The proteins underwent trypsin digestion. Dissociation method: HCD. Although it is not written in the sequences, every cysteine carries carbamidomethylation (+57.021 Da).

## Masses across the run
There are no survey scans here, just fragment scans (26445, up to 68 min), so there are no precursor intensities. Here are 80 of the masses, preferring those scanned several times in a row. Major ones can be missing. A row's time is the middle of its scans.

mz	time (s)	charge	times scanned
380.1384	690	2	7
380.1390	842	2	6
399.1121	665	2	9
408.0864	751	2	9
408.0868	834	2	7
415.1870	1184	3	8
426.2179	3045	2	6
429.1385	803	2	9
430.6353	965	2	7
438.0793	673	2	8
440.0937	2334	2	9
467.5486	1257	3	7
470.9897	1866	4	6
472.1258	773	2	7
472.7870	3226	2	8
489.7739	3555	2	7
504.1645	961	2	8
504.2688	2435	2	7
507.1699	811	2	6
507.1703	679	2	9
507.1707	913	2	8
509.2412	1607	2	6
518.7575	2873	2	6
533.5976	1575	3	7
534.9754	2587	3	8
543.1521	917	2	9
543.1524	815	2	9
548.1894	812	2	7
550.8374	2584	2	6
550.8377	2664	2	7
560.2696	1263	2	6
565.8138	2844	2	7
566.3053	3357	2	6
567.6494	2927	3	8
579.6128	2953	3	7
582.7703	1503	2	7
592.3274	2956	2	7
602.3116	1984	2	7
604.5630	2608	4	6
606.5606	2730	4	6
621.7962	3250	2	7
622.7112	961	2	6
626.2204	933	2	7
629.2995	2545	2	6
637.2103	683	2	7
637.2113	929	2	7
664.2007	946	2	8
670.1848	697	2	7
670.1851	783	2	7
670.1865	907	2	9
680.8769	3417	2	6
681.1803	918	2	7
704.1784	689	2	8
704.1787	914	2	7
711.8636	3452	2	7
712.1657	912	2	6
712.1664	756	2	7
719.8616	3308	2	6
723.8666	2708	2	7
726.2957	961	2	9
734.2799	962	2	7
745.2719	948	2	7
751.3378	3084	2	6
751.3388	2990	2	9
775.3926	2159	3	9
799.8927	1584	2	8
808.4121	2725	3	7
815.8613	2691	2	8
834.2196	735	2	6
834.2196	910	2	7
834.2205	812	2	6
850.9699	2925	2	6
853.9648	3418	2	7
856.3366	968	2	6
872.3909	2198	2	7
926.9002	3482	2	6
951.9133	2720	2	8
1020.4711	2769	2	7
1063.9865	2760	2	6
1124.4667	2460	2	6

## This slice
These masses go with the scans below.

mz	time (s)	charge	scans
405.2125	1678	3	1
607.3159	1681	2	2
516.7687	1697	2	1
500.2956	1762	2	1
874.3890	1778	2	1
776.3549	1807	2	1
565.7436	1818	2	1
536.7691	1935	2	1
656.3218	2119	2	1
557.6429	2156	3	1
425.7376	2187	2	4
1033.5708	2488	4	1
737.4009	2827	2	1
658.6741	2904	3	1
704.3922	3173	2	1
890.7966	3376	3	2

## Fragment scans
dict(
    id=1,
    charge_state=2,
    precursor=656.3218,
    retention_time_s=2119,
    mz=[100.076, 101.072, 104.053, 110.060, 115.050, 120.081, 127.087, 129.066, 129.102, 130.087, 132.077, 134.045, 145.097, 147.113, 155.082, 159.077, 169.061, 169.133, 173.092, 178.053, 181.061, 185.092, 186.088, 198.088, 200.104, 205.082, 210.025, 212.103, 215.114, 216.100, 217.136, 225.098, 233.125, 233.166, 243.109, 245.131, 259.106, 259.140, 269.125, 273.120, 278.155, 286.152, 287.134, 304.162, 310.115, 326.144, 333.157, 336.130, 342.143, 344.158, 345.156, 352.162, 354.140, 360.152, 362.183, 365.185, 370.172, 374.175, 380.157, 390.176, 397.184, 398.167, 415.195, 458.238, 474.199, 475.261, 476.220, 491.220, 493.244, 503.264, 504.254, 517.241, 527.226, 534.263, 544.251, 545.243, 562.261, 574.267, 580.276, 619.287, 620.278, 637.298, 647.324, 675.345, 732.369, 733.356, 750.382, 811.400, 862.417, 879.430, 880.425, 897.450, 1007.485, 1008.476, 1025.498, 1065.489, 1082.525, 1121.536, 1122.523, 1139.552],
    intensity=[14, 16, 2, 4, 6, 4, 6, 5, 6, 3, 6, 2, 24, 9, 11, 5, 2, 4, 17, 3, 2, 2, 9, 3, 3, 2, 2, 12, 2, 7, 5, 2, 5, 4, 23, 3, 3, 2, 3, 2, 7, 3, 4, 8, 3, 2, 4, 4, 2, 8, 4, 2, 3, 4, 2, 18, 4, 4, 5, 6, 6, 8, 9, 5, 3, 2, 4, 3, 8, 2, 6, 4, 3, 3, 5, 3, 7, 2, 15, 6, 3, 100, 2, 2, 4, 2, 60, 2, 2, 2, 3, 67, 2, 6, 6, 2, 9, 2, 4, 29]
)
Call: ATGGQFIGSQSMK
Confidence: very strong, 99%
Alternative assignments: none found
Peak labels:
| m/z | ion |
|---|---|
| 101.072 | immonium Q |
| 104.053 | immonium M |
| 115.050 | GG internal |
| 120.081 | immonium F |
| 129.102 | y1-H2O |
| 130.087 | y1-NH3 |
| 145.097 | a2 |
| 147.113 | y1 |
| 155.082 | b2-H2O |
| 159.077 | TG internal |
| 173.092 | b2 |
| 186.088 | GQ internal |
| 198.088 | SQ-H2O internal |
| 212.103 | b3-H2O |
| 216.100 | SQ internal |
| 243.109 | GGQ internal |
| 259.140 | a4 |
| 269.125 | b4-H2O |
| 273.120 | GSQ internal |
| 278.155 | y2 |
| 287.134 | b4 |
| 333.157 | GQF internal |
| 344.158 | TGGQ internal |
| 360.152 | GSQS internal |
| 365.185 | y3 |
| 390.176 | GGQF internal |
| 397.184 | b5-H2O |
| 398.167 | b5-NH3 |
| 415.195 | b5 |
| 476.220 | y4-NH3 |
| 493.244 | y4 |
| 504.254 | y9-H2O++ |
| 544.251 | b6-H2O |
| 562.261 | b6 |
| 580.276 | y5 |
| 619.287 | y6-H2O |
| 637.298 | y6 |
| 675.345 | b7 |
| 732.369 | b8 |
| 733.356 | y7-NH3 |
| 750.382 | y7 |
| 880.425 | y8-NH3 |
| 897.450 | y8 |
| 1008.476 | y9-NH3 |
| 1082.525 | y10 |
| 1121.536 | y11-H2O |
| 1122.523 | y11-NH3 |
| 1139.552 | y11 |

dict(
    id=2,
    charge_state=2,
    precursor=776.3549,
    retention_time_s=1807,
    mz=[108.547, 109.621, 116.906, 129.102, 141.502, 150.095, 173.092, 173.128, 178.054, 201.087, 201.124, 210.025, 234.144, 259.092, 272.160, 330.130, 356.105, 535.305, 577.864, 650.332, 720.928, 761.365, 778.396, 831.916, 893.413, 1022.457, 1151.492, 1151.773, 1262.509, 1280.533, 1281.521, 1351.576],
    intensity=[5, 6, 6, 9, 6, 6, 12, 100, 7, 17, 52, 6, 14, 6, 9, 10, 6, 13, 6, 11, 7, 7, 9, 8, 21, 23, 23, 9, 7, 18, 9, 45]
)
Call: TVAEEEDQDSTLSK
Confidence: very strong, 99%
Alternative assignments: none found
Peak labels:
| m/z | ion |
|---|---|
| 129.102 | y1-H2O |
| 173.092 | AE-CO internal |
| 173.128 | a2 |
| 201.087 | AE internal |
| 201.124 | b2 |
| 234.144 | y2 |
| 259.092 | EE internal |
| 272.160 | b3 |
| 330.130 | AEE internal |
| 535.305 | y5 |
| 650.332 | y6 |
| 761.365 | y7-NH3 |
| 778.396 | y7 |
| 893.413 | y8 |
| 1022.457 | y9 |
| 1151.492 | y10 |
| 1262.509 | y11-H2O |
| 1280.533 | y11 |
| 1351.576 | y12 |

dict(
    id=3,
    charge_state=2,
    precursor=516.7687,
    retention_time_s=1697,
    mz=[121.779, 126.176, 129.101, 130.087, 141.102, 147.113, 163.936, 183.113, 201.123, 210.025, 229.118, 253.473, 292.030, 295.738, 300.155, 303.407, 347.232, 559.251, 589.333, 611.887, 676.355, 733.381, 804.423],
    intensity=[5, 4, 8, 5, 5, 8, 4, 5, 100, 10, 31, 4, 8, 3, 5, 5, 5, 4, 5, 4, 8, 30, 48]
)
Call: DLAGSNQTVK
Confidence: very strong, 99%
Alternative assignments: none found
Peak labels:
| m/z | ion |
|---|---|
| 129.101 | y1-H2O |
| 130.087 | y1-NH3 |
| 147.113 | y1 |
| 201.123 | a2 |
| 229.118 | b2 |
| 300.155 | b3 |
| 347.232 | y3 |
| 589.333 | y5 |
| 676.355 | y6 |
| 733.381 | y7 |
| 804.423 | y8 |

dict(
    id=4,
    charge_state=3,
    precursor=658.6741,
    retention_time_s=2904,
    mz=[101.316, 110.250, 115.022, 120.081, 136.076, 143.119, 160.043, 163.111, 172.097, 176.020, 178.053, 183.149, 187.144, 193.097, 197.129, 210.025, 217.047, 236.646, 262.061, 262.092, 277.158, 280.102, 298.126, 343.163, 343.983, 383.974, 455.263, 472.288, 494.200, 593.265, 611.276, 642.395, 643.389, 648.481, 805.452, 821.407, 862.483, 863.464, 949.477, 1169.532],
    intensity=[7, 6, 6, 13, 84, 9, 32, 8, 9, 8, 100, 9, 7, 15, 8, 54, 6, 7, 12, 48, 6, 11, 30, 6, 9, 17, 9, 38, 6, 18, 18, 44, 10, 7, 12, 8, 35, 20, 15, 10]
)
Call: SDAHTVPLAGYGYGLPISR
Confidence: strong, 90%
Alternative assignments: none found
Peak labels:
| m/z | ion |
|---|---|
| 136.076 | immonium Y |
| 236.646 | y4++ |
| 455.263 | y4-NH3 |
| 472.288 | y4 |
| 494.200 | b5-H2O |
| 593.265 | b6-H2O |
| 611.276 | b6 |
| 642.395 | y6 |
| 805.452 | y7 |
| 821.407 | b8 |
| 862.483 | y8 |
| 949.477 | b10 |

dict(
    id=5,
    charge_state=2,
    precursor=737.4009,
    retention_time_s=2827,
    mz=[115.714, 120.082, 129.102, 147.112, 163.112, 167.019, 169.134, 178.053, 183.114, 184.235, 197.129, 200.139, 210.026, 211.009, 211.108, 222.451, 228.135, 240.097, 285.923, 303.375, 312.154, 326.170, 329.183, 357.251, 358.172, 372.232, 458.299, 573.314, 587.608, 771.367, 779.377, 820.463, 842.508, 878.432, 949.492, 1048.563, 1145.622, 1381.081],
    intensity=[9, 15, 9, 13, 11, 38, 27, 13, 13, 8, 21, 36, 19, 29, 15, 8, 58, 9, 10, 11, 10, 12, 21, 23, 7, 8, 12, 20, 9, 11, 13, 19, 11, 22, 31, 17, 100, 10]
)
Call: NLTPVEGTGFTPLK
Confidence: very strong, 99%
Alternative assignments: none found
Peak labels:
| m/z | ion |
|---|---|
| 120.082 | immonium F |
| 129.102 | y1-H2O |
| 147.112 | y1 |
| 169.134 | PV-CO internal |
| 197.129 | PV internal |
| 200.139 | a2 |
| 211.108 | b2-NH3 |
| 228.135 | b2 |
| 312.154 | b3-NH3 |
| 326.170 | PVE internal |
| 329.183 | b3 |
| 357.251 | y3 |
| 458.299 | y4 |
| 573.314 | y11++ |
| 820.463 | y8 |
| 949.492 | y9 |
| 1048.563 | y10 |
| 1145.622 | y11 |

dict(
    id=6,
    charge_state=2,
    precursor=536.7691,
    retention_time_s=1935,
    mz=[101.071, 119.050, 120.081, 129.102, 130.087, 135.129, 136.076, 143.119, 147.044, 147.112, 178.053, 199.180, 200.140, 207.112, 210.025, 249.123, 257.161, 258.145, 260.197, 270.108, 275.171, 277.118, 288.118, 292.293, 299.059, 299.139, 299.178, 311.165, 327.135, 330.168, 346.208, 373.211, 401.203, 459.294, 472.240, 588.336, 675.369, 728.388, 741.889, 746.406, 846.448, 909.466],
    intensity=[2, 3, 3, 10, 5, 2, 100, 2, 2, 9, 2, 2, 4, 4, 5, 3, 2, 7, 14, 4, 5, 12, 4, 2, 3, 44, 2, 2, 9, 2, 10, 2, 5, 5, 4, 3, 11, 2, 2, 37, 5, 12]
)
Call: YYASEIAQK
Confidence: very strong, 99%
Alternative assignments: none found
Peak labels:
| m/z | ion |
|---|---|
| 101.071 | immonium Q |
| 129.102 | y1-H2O |
| 130.087 | y1-NH3 |
| 136.076 | immonium Y |
| 147.112 | y1 |
| 257.161 | y2-H2O |
| 258.145 | y2-NH3 |
| 270.108 | ASE-H2O internal |
| 275.171 | y2 |
| 288.118 | ASE internal |
| 299.139 | a2 |
| 327.135 | b2 |
| 330.168 | SEI internal |
| 346.208 | y3 |
| 401.203 | ASEI internal |
| 459.294 | y4 |
| 588.336 | y5 |
| 675.369 | y6 |
| 728.388 | y7-H2O |
| 746.406 | y7 |
| 909.466 | y8 |

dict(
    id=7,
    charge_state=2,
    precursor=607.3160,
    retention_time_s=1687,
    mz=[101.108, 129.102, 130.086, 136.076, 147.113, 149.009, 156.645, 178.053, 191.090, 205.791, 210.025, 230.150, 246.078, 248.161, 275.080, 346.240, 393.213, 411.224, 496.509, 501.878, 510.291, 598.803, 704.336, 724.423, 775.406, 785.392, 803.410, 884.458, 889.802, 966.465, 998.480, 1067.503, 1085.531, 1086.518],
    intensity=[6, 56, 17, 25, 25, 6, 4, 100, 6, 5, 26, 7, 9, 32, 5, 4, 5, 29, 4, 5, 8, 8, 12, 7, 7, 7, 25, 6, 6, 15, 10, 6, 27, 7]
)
Call: KSNCTLVYTK
Confidence: very strong, 99%
Alternative assignments: none found
Peak labels:
| m/z | ion |
|---|---|
| 101.108 | a1 |
| 129.102 | y1-H2O |
| 130.086 | y1-NH3 |
| 136.076 | immonium Y |
| 147.113 | y1 |
| 230.150 | y2-H2O |
| 248.161 | y2 |
| 275.080 | NC internal |
| 393.213 | y3-H2O |
| 411.224 | y3 |
| 510.291 | y4 |
| 598.803 | p-NH3++ |
| 704.336 | b6 |
| 724.423 | y6 |
| 785.392 | b7-H2O |
| 803.410 | b7 |
| 884.458 | y7 |
| 966.465 | b8 |
| 998.480 | y8 |
| 1067.503 | b9 |
| 1085.531 | y9 |

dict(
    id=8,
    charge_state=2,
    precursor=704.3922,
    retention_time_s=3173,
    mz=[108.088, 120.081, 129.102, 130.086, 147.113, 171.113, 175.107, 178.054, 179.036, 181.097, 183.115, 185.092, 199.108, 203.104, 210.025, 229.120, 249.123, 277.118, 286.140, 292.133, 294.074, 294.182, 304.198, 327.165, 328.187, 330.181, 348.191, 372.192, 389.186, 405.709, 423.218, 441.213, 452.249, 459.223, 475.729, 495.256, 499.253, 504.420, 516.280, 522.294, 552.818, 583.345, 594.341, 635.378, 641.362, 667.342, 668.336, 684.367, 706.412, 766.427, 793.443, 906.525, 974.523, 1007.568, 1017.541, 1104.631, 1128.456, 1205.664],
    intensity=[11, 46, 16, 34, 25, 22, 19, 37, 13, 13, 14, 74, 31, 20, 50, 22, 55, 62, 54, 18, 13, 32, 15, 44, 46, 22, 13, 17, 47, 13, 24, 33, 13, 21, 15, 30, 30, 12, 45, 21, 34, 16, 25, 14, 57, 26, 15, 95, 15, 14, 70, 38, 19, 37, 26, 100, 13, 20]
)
Call: TTTPTLSAIVEFK
Confidence: very strong, 99%
Alternative assignments: none found
Peak labels:
| m/z | ion |
|---|---|
| 120.081 | immonium F |
| 129.102 | y1-H2O |
| 130.086 | y1-NH3 |
| 147.113 | y1 |
| 171.113 | TP-CO internal |
| 175.107 | a2 |
| 181.097 | TP-H2O internal |
| 185.092 | b2-H2O |
| 199.108 | TP internal |
| 203.104 | b2 |
| 229.120 | VE internal |
| 249.123 | EF-CO internal |
| 277.118 | EF internal |
| 286.140 | b3-H2O |
| 294.182 | y2 |
| 423.218 | y3 |
| 522.294 | y4 |
| 552.818 | y10++ |
| 583.345 | PTLSAI internal |
| 594.341 | y11-H2O++ |
| 635.378 | y5 |
| 684.367 | b7-H2O |
| 706.412 | y6 |
| 793.443 | y7 |
| 906.525 | y8 |
| 1007.568 | y9 |
| 1104.631 | y10 |
| 1205.664 | y11 |

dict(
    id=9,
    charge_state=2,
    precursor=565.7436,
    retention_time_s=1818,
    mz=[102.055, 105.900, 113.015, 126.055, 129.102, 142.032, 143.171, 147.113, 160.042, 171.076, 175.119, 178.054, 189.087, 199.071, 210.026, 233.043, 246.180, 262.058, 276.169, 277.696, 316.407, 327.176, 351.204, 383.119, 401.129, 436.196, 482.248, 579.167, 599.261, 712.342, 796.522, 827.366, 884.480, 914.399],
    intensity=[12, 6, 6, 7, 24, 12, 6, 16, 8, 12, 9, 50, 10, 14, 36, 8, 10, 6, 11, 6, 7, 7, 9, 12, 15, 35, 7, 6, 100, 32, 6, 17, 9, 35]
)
Call: ESSDIYCTR
Confidence: very strong, 99%
Alternative assignments: none found
Peak labels:
| m/z | ion |
|---|---|
| 102.055 | a1 |
| 175.119 | y1 |
| 189.087 | a2 |
| 199.071 | b2-H2O |
| 276.169 | y2 |
| 401.129 | b4-H2O |
| 436.196 | y3 |
| 599.261 | y4 |
| 712.342 | y5 |
| 827.366 | y6 |
| 914.399 | y7 |

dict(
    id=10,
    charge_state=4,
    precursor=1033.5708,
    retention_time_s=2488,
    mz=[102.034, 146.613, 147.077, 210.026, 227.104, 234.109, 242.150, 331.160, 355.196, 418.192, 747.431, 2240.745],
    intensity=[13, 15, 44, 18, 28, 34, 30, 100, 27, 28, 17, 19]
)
Call: QIIPEKPPLAEKPQVADKPVIAEKPVLNRPESEASPSQ as its M+1 isotope
Confidence: weak, 60%
Alternative assignments: none of these [weak, 40%]
Peak labels:
| m/z | ion |
|---|---|
| 147.077 | y1 |
| 227.104 | PE internal |
| 234.109 | y2 |
| 242.150 | b2 |
| 331.160 | y3 |
| 355.196 | PEK internal |
| 418.192 | y4 |

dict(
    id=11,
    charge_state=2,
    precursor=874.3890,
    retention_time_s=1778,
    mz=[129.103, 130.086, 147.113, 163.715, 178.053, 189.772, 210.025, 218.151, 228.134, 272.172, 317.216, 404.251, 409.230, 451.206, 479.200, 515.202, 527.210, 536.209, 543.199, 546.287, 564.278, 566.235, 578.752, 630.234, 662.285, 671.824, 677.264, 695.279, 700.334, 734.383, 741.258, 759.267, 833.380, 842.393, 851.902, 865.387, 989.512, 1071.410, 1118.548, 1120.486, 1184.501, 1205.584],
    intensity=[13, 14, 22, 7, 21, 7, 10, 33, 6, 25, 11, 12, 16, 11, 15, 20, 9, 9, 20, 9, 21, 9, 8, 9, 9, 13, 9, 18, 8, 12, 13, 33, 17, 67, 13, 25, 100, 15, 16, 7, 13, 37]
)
Call: SNM(ox)GHSEPASGLCSVAK
Confidence: very strong, 99%
Alternative assignments: none found
Peak labels:
| m/z | ion |
|---|---|
| 129.103 | y1-H2O |
| 130.086 | y1-NH3 |
| 147.113 | y1 |
| 218.151 | y2 |
| 317.216 | y3 |
| 404.251 | y4 |
| 479.200 | b5-CH4SO |
| 515.202 | a5 |
| 527.210 | b11-H2O++ |
| 536.209 | b11++ |
| 543.199 | b5 |
| 564.278 | y5 |
| 566.235 | b6-CH4SO |
| 630.234 | b6 |
| 671.824 | y13++ |
| 695.279 | b7-CH4SO |
| 700.334 | y14++ |
| 734.383 | y7 |
| 741.258 | b7-H2O |
| 759.267 | b7 |
| 842.393 | p-CH4SO++ |
| 865.387 | p-H2O++ |
| 989.512 | y10 |
| 1071.410 | b11 |
| 1118.548 | y11 |
| 1184.501 | b12 |
| 1205.584 | y12 |

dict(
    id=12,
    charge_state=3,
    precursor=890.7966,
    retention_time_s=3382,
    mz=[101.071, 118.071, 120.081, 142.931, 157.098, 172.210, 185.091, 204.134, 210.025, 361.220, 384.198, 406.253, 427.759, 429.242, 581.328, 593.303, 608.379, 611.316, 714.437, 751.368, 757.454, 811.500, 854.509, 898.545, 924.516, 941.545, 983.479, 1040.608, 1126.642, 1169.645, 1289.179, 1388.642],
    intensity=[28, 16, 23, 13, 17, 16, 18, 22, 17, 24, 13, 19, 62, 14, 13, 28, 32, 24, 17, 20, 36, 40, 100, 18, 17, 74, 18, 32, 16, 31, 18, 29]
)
Call: GPQTGGISGLDSFGNLEVSPPVTVR(cit)GK
Confidence: weak, 40%
Alternative assignments: none of these [weak, 60%]
Peak labels:
| m/z | ion |
|---|---|
| 101.071 | immonium Q |
| 120.081 | immonium F |
| 157.098 | SP-CO internal |
| 185.091 | SP internal |
| 204.134 | y2 |
| 361.220 | y3 |
| 427.759 | y8++ |
| 593.303 | b7-H2O |
| 611.316 | b7 |
| 757.454 | y7 |
| 854.509 | y8 |
| 924.516 | y9-NH3 |
| 941.545 | y9 |
| 983.479 | b11 |
| 1040.608 | y10 |
| 1169.645 | y11 |
| 1388.642 | b15 |

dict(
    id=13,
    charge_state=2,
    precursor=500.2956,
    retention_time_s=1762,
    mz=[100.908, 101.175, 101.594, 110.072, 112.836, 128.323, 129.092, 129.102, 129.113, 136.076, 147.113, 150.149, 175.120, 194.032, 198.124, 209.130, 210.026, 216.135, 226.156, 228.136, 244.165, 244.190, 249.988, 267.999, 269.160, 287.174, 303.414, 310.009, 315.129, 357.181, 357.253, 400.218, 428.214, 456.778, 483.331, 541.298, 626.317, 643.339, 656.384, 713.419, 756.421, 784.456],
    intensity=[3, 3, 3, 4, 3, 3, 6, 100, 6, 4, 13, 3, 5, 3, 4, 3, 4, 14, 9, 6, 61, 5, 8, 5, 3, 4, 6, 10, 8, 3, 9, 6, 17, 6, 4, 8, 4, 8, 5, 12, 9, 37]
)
Call: SKAENILPK
Confidence: very strong, 99%
Alternative assignments: none found
Peak labels:
| m/z | ion |
|---|---|
| 129.102 | y1-H2O |
| 147.113 | y1 |
| 198.124 | b2-H2O |
| 216.135 | b2 |
| 226.156 | y2-H2O |
| 228.136 | NI internal |
| 244.165 | y2 |
| 269.160 | b3-H2O |
| 287.174 | b3 |
| 315.129 | AEN internal |
| 357.253 | y3 |
| 428.214 | AENI internal |
| 456.778 | y8++ |
| 626.317 | b6-NH3 |
| 643.339 | b6 |
| 713.419 | y6 |
| 756.421 | b7 |
| 784.456 | y7 |

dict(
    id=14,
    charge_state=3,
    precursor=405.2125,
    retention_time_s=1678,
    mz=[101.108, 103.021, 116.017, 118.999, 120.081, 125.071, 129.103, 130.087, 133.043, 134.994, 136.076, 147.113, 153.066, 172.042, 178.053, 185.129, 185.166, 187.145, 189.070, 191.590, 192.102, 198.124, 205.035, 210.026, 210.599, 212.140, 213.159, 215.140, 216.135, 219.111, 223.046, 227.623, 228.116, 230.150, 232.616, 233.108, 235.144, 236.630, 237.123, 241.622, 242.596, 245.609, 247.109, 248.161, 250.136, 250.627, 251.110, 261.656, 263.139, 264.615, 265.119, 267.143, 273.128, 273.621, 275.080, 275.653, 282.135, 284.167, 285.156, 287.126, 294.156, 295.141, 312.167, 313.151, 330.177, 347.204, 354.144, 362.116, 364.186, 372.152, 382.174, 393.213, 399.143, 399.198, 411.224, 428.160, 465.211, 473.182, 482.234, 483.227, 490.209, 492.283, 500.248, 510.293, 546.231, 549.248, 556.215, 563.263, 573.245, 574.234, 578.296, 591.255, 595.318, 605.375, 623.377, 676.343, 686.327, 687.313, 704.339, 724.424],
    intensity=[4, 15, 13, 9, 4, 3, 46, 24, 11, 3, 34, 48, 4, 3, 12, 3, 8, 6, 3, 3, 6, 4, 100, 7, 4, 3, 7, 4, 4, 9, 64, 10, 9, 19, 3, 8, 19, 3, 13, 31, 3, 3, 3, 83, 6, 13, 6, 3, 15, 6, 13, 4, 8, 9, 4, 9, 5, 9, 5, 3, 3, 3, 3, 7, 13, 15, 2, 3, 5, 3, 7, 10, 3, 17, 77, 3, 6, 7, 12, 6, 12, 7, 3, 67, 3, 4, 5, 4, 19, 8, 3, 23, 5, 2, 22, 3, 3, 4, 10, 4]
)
The same neutral mass as scan 7, in a different charge state and at about the same time. The peaks in common include scan 7's b6, y1, y2, y3, y4 and y6.
Call: KSNCTLVYTK
Confidence: very strong, 99%
Alternative assignments: none found
Peak labels:
| m/z | ion |
|---|---|
| 101.108 | a1 |
| 129.103 | y1-H2O |
| 130.087 | y1-NH3 |
| 133.043 | immonium C(cam) |
| 136.076 | immonium Y |
| 147.113 | y1 |
| 185.166 | LV-CO internal |
| 187.145 | TL-CO internal |
| 198.124 | b2-H2O |
| 213.159 | LV internal |
| 215.140 | TL internal |
| 216.135 | b2 |
| 230.150 | y2-H2O |
| 235.144 | VY-CO internal |
| 237.123 | YT-CO internal |
| 245.609 | b4++ |
| 247.109 | YT-H2O internal |
| 248.161 | y2 |
| 263.139 | VY internal |
| 265.119 | YT internal |
| 275.080 | NC internal |
| 287.126 | b5-H2O++ |
| 312.167 | b3-H2O |
| 313.151 | b3-NH3 |
| 330.177 | b3 |
| 362.116 | SNC internal |
| 364.186 | VYT internal |
| 393.213 | y3-H2O |
| 411.224 | y3 |
| 473.182 | b4-NH3 |
| 490.209 | b4 |
| 492.283 | y4-H2O |
| 510.293 | y4 |
| 563.263 | a5 |
| 573.245 | b5-H2O |
| 574.234 | b5-NH3 |
| 591.255 | b5 |
| 623.377 | y5 |
| 676.343 | a6 |
| 686.327 | b6-H2O |
| 687.313 | b6-NH3 |
| 704.339 | b6 |
| 724.424 | y6 |

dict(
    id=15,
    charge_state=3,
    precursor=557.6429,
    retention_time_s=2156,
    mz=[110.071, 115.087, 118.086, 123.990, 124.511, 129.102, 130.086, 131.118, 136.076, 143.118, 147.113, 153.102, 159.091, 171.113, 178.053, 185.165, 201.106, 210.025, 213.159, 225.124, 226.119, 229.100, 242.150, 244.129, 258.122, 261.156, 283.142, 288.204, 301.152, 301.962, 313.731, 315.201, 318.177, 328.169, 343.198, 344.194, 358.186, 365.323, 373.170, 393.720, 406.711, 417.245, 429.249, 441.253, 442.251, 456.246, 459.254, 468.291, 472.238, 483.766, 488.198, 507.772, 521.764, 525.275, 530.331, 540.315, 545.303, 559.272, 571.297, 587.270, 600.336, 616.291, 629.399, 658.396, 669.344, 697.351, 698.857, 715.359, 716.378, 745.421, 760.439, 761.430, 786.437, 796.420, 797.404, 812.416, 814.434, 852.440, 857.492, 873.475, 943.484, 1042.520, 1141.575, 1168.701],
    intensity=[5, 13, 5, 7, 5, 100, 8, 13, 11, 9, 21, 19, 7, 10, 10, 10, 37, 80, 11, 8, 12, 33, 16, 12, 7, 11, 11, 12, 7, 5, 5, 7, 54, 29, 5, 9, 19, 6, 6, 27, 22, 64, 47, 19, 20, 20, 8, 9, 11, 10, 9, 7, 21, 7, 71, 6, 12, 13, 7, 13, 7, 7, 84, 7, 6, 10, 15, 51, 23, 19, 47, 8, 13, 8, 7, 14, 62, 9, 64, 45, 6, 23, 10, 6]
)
Call: VKDKEDVPMVLVGNK
Confidence: very strong, 99%
Alternative assignments: none found
Peak labels:
| m/z | ion |
|---|---|
| 129.102 | y1-H2O |
| 130.086 | y1-NH3 |
| 147.113 | y1 |
| 185.165 | VL-CO internal |
| 201.106 | PM-CO internal |
| 213.159 | VL internal |
| 229.100 | PM internal |
| 244.129 | y2-NH3 |
| 261.156 | y2 |
| 301.152 | y3-NH3 |
| 315.201 | y6++ |
| 318.177 | y3 |
| 328.169 | VPM internal |
| 343.198 | b3 |
| 358.186 | b6++ |
| 373.170 | DKE internal |
| 417.245 | y4 |
| 429.249 | y8++ |
| 441.253 | PMVL internal |
| 456.246 | b8++ |
| 472.238 | KEDV internal |
| 488.198 | DKED internal |
| 521.764 | b9++ |
| 530.331 | y5 |
| 571.297 | b10++ |
| 600.336 | b5 |
| 629.399 | y6 |
| 697.351 | b6-H2O |
| 715.359 | b6 |
| 760.439 | y7 |
| 786.437 | a7 |
| 796.420 | b7-H2O |
| 797.404 | b7-NH3 |
| 814.434 | b7 |
| 857.492 | y8 |
| 1042.520 | b9 |

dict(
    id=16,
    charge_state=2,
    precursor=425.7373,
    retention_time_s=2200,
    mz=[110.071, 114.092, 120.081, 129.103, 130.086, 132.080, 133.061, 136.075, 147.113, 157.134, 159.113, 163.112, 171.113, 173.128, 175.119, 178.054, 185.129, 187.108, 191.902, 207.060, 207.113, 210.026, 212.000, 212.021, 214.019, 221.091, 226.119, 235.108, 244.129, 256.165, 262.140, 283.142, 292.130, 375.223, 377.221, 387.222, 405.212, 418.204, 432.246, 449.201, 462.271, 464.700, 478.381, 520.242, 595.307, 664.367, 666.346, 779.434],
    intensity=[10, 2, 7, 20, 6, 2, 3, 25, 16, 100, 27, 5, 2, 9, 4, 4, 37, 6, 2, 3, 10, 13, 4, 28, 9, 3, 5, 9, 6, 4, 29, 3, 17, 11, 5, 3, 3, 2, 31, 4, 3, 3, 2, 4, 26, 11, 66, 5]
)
Call: ALAYGLDK
Confidence: weak, 50%
Alternative assignments: AIAYGLDK [weak, 50%]
Peak labels for the leading candidate:
| m/z | ion |
|---|---|
| 129.103 | y1-H2O |
| 130.086 | y1-NH3 |
| 136.075 | immonium Y |
| 147.113 | y1 |
| 157.134 | a2 |
| 171.113 | GL internal |
| 185.129 | b2 |
| 207.113 | AY-CO internal |
| 221.091 | YG internal |
| 235.108 | AY internal |
| 244.129 | y2-H2O |
| 256.165 | b3 |
| 262.140 | y2 |
| 292.130 | AYG internal |
| 375.223 | y3 |
| 405.212 | LAYG internal |
| 432.246 | y4 |
| 449.201 | YGLD internal |
| 595.307 | y5 |
| 666.346 | y6 |
| 779.434 | y7 |

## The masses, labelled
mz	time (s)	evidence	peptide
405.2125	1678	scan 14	KSNCTLVYTK
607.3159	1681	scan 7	KSNCTLVYTK
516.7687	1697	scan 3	DLAGSNQTVK
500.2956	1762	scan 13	SKAENILPK
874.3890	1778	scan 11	SNM(ox)GHSEPASGLCSVAK
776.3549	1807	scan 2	TVAEEEDQDSTLSK
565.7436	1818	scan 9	ESSDIYCTR
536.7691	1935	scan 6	YYASEIAQK
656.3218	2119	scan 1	ATGGQFIGSQSMK
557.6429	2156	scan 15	VKDKEDVPMVLVGNK
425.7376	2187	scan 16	ALAYGLDK (I or L uncertain)
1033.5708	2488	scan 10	QIIPEKPPLAEKPQVADKPVIAEKPVLNRPESEASPSQ as its M+1 isotope (uncertain)
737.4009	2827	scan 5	NLTPVEGTGFTPLK
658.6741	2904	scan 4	SDAHTVPLAGYGYGLPISR
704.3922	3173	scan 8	TTTPTLSAIVEFK
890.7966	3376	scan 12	GPQTGGISGLDSFGNLEVSPPVTVR(cit)GK (only a guess)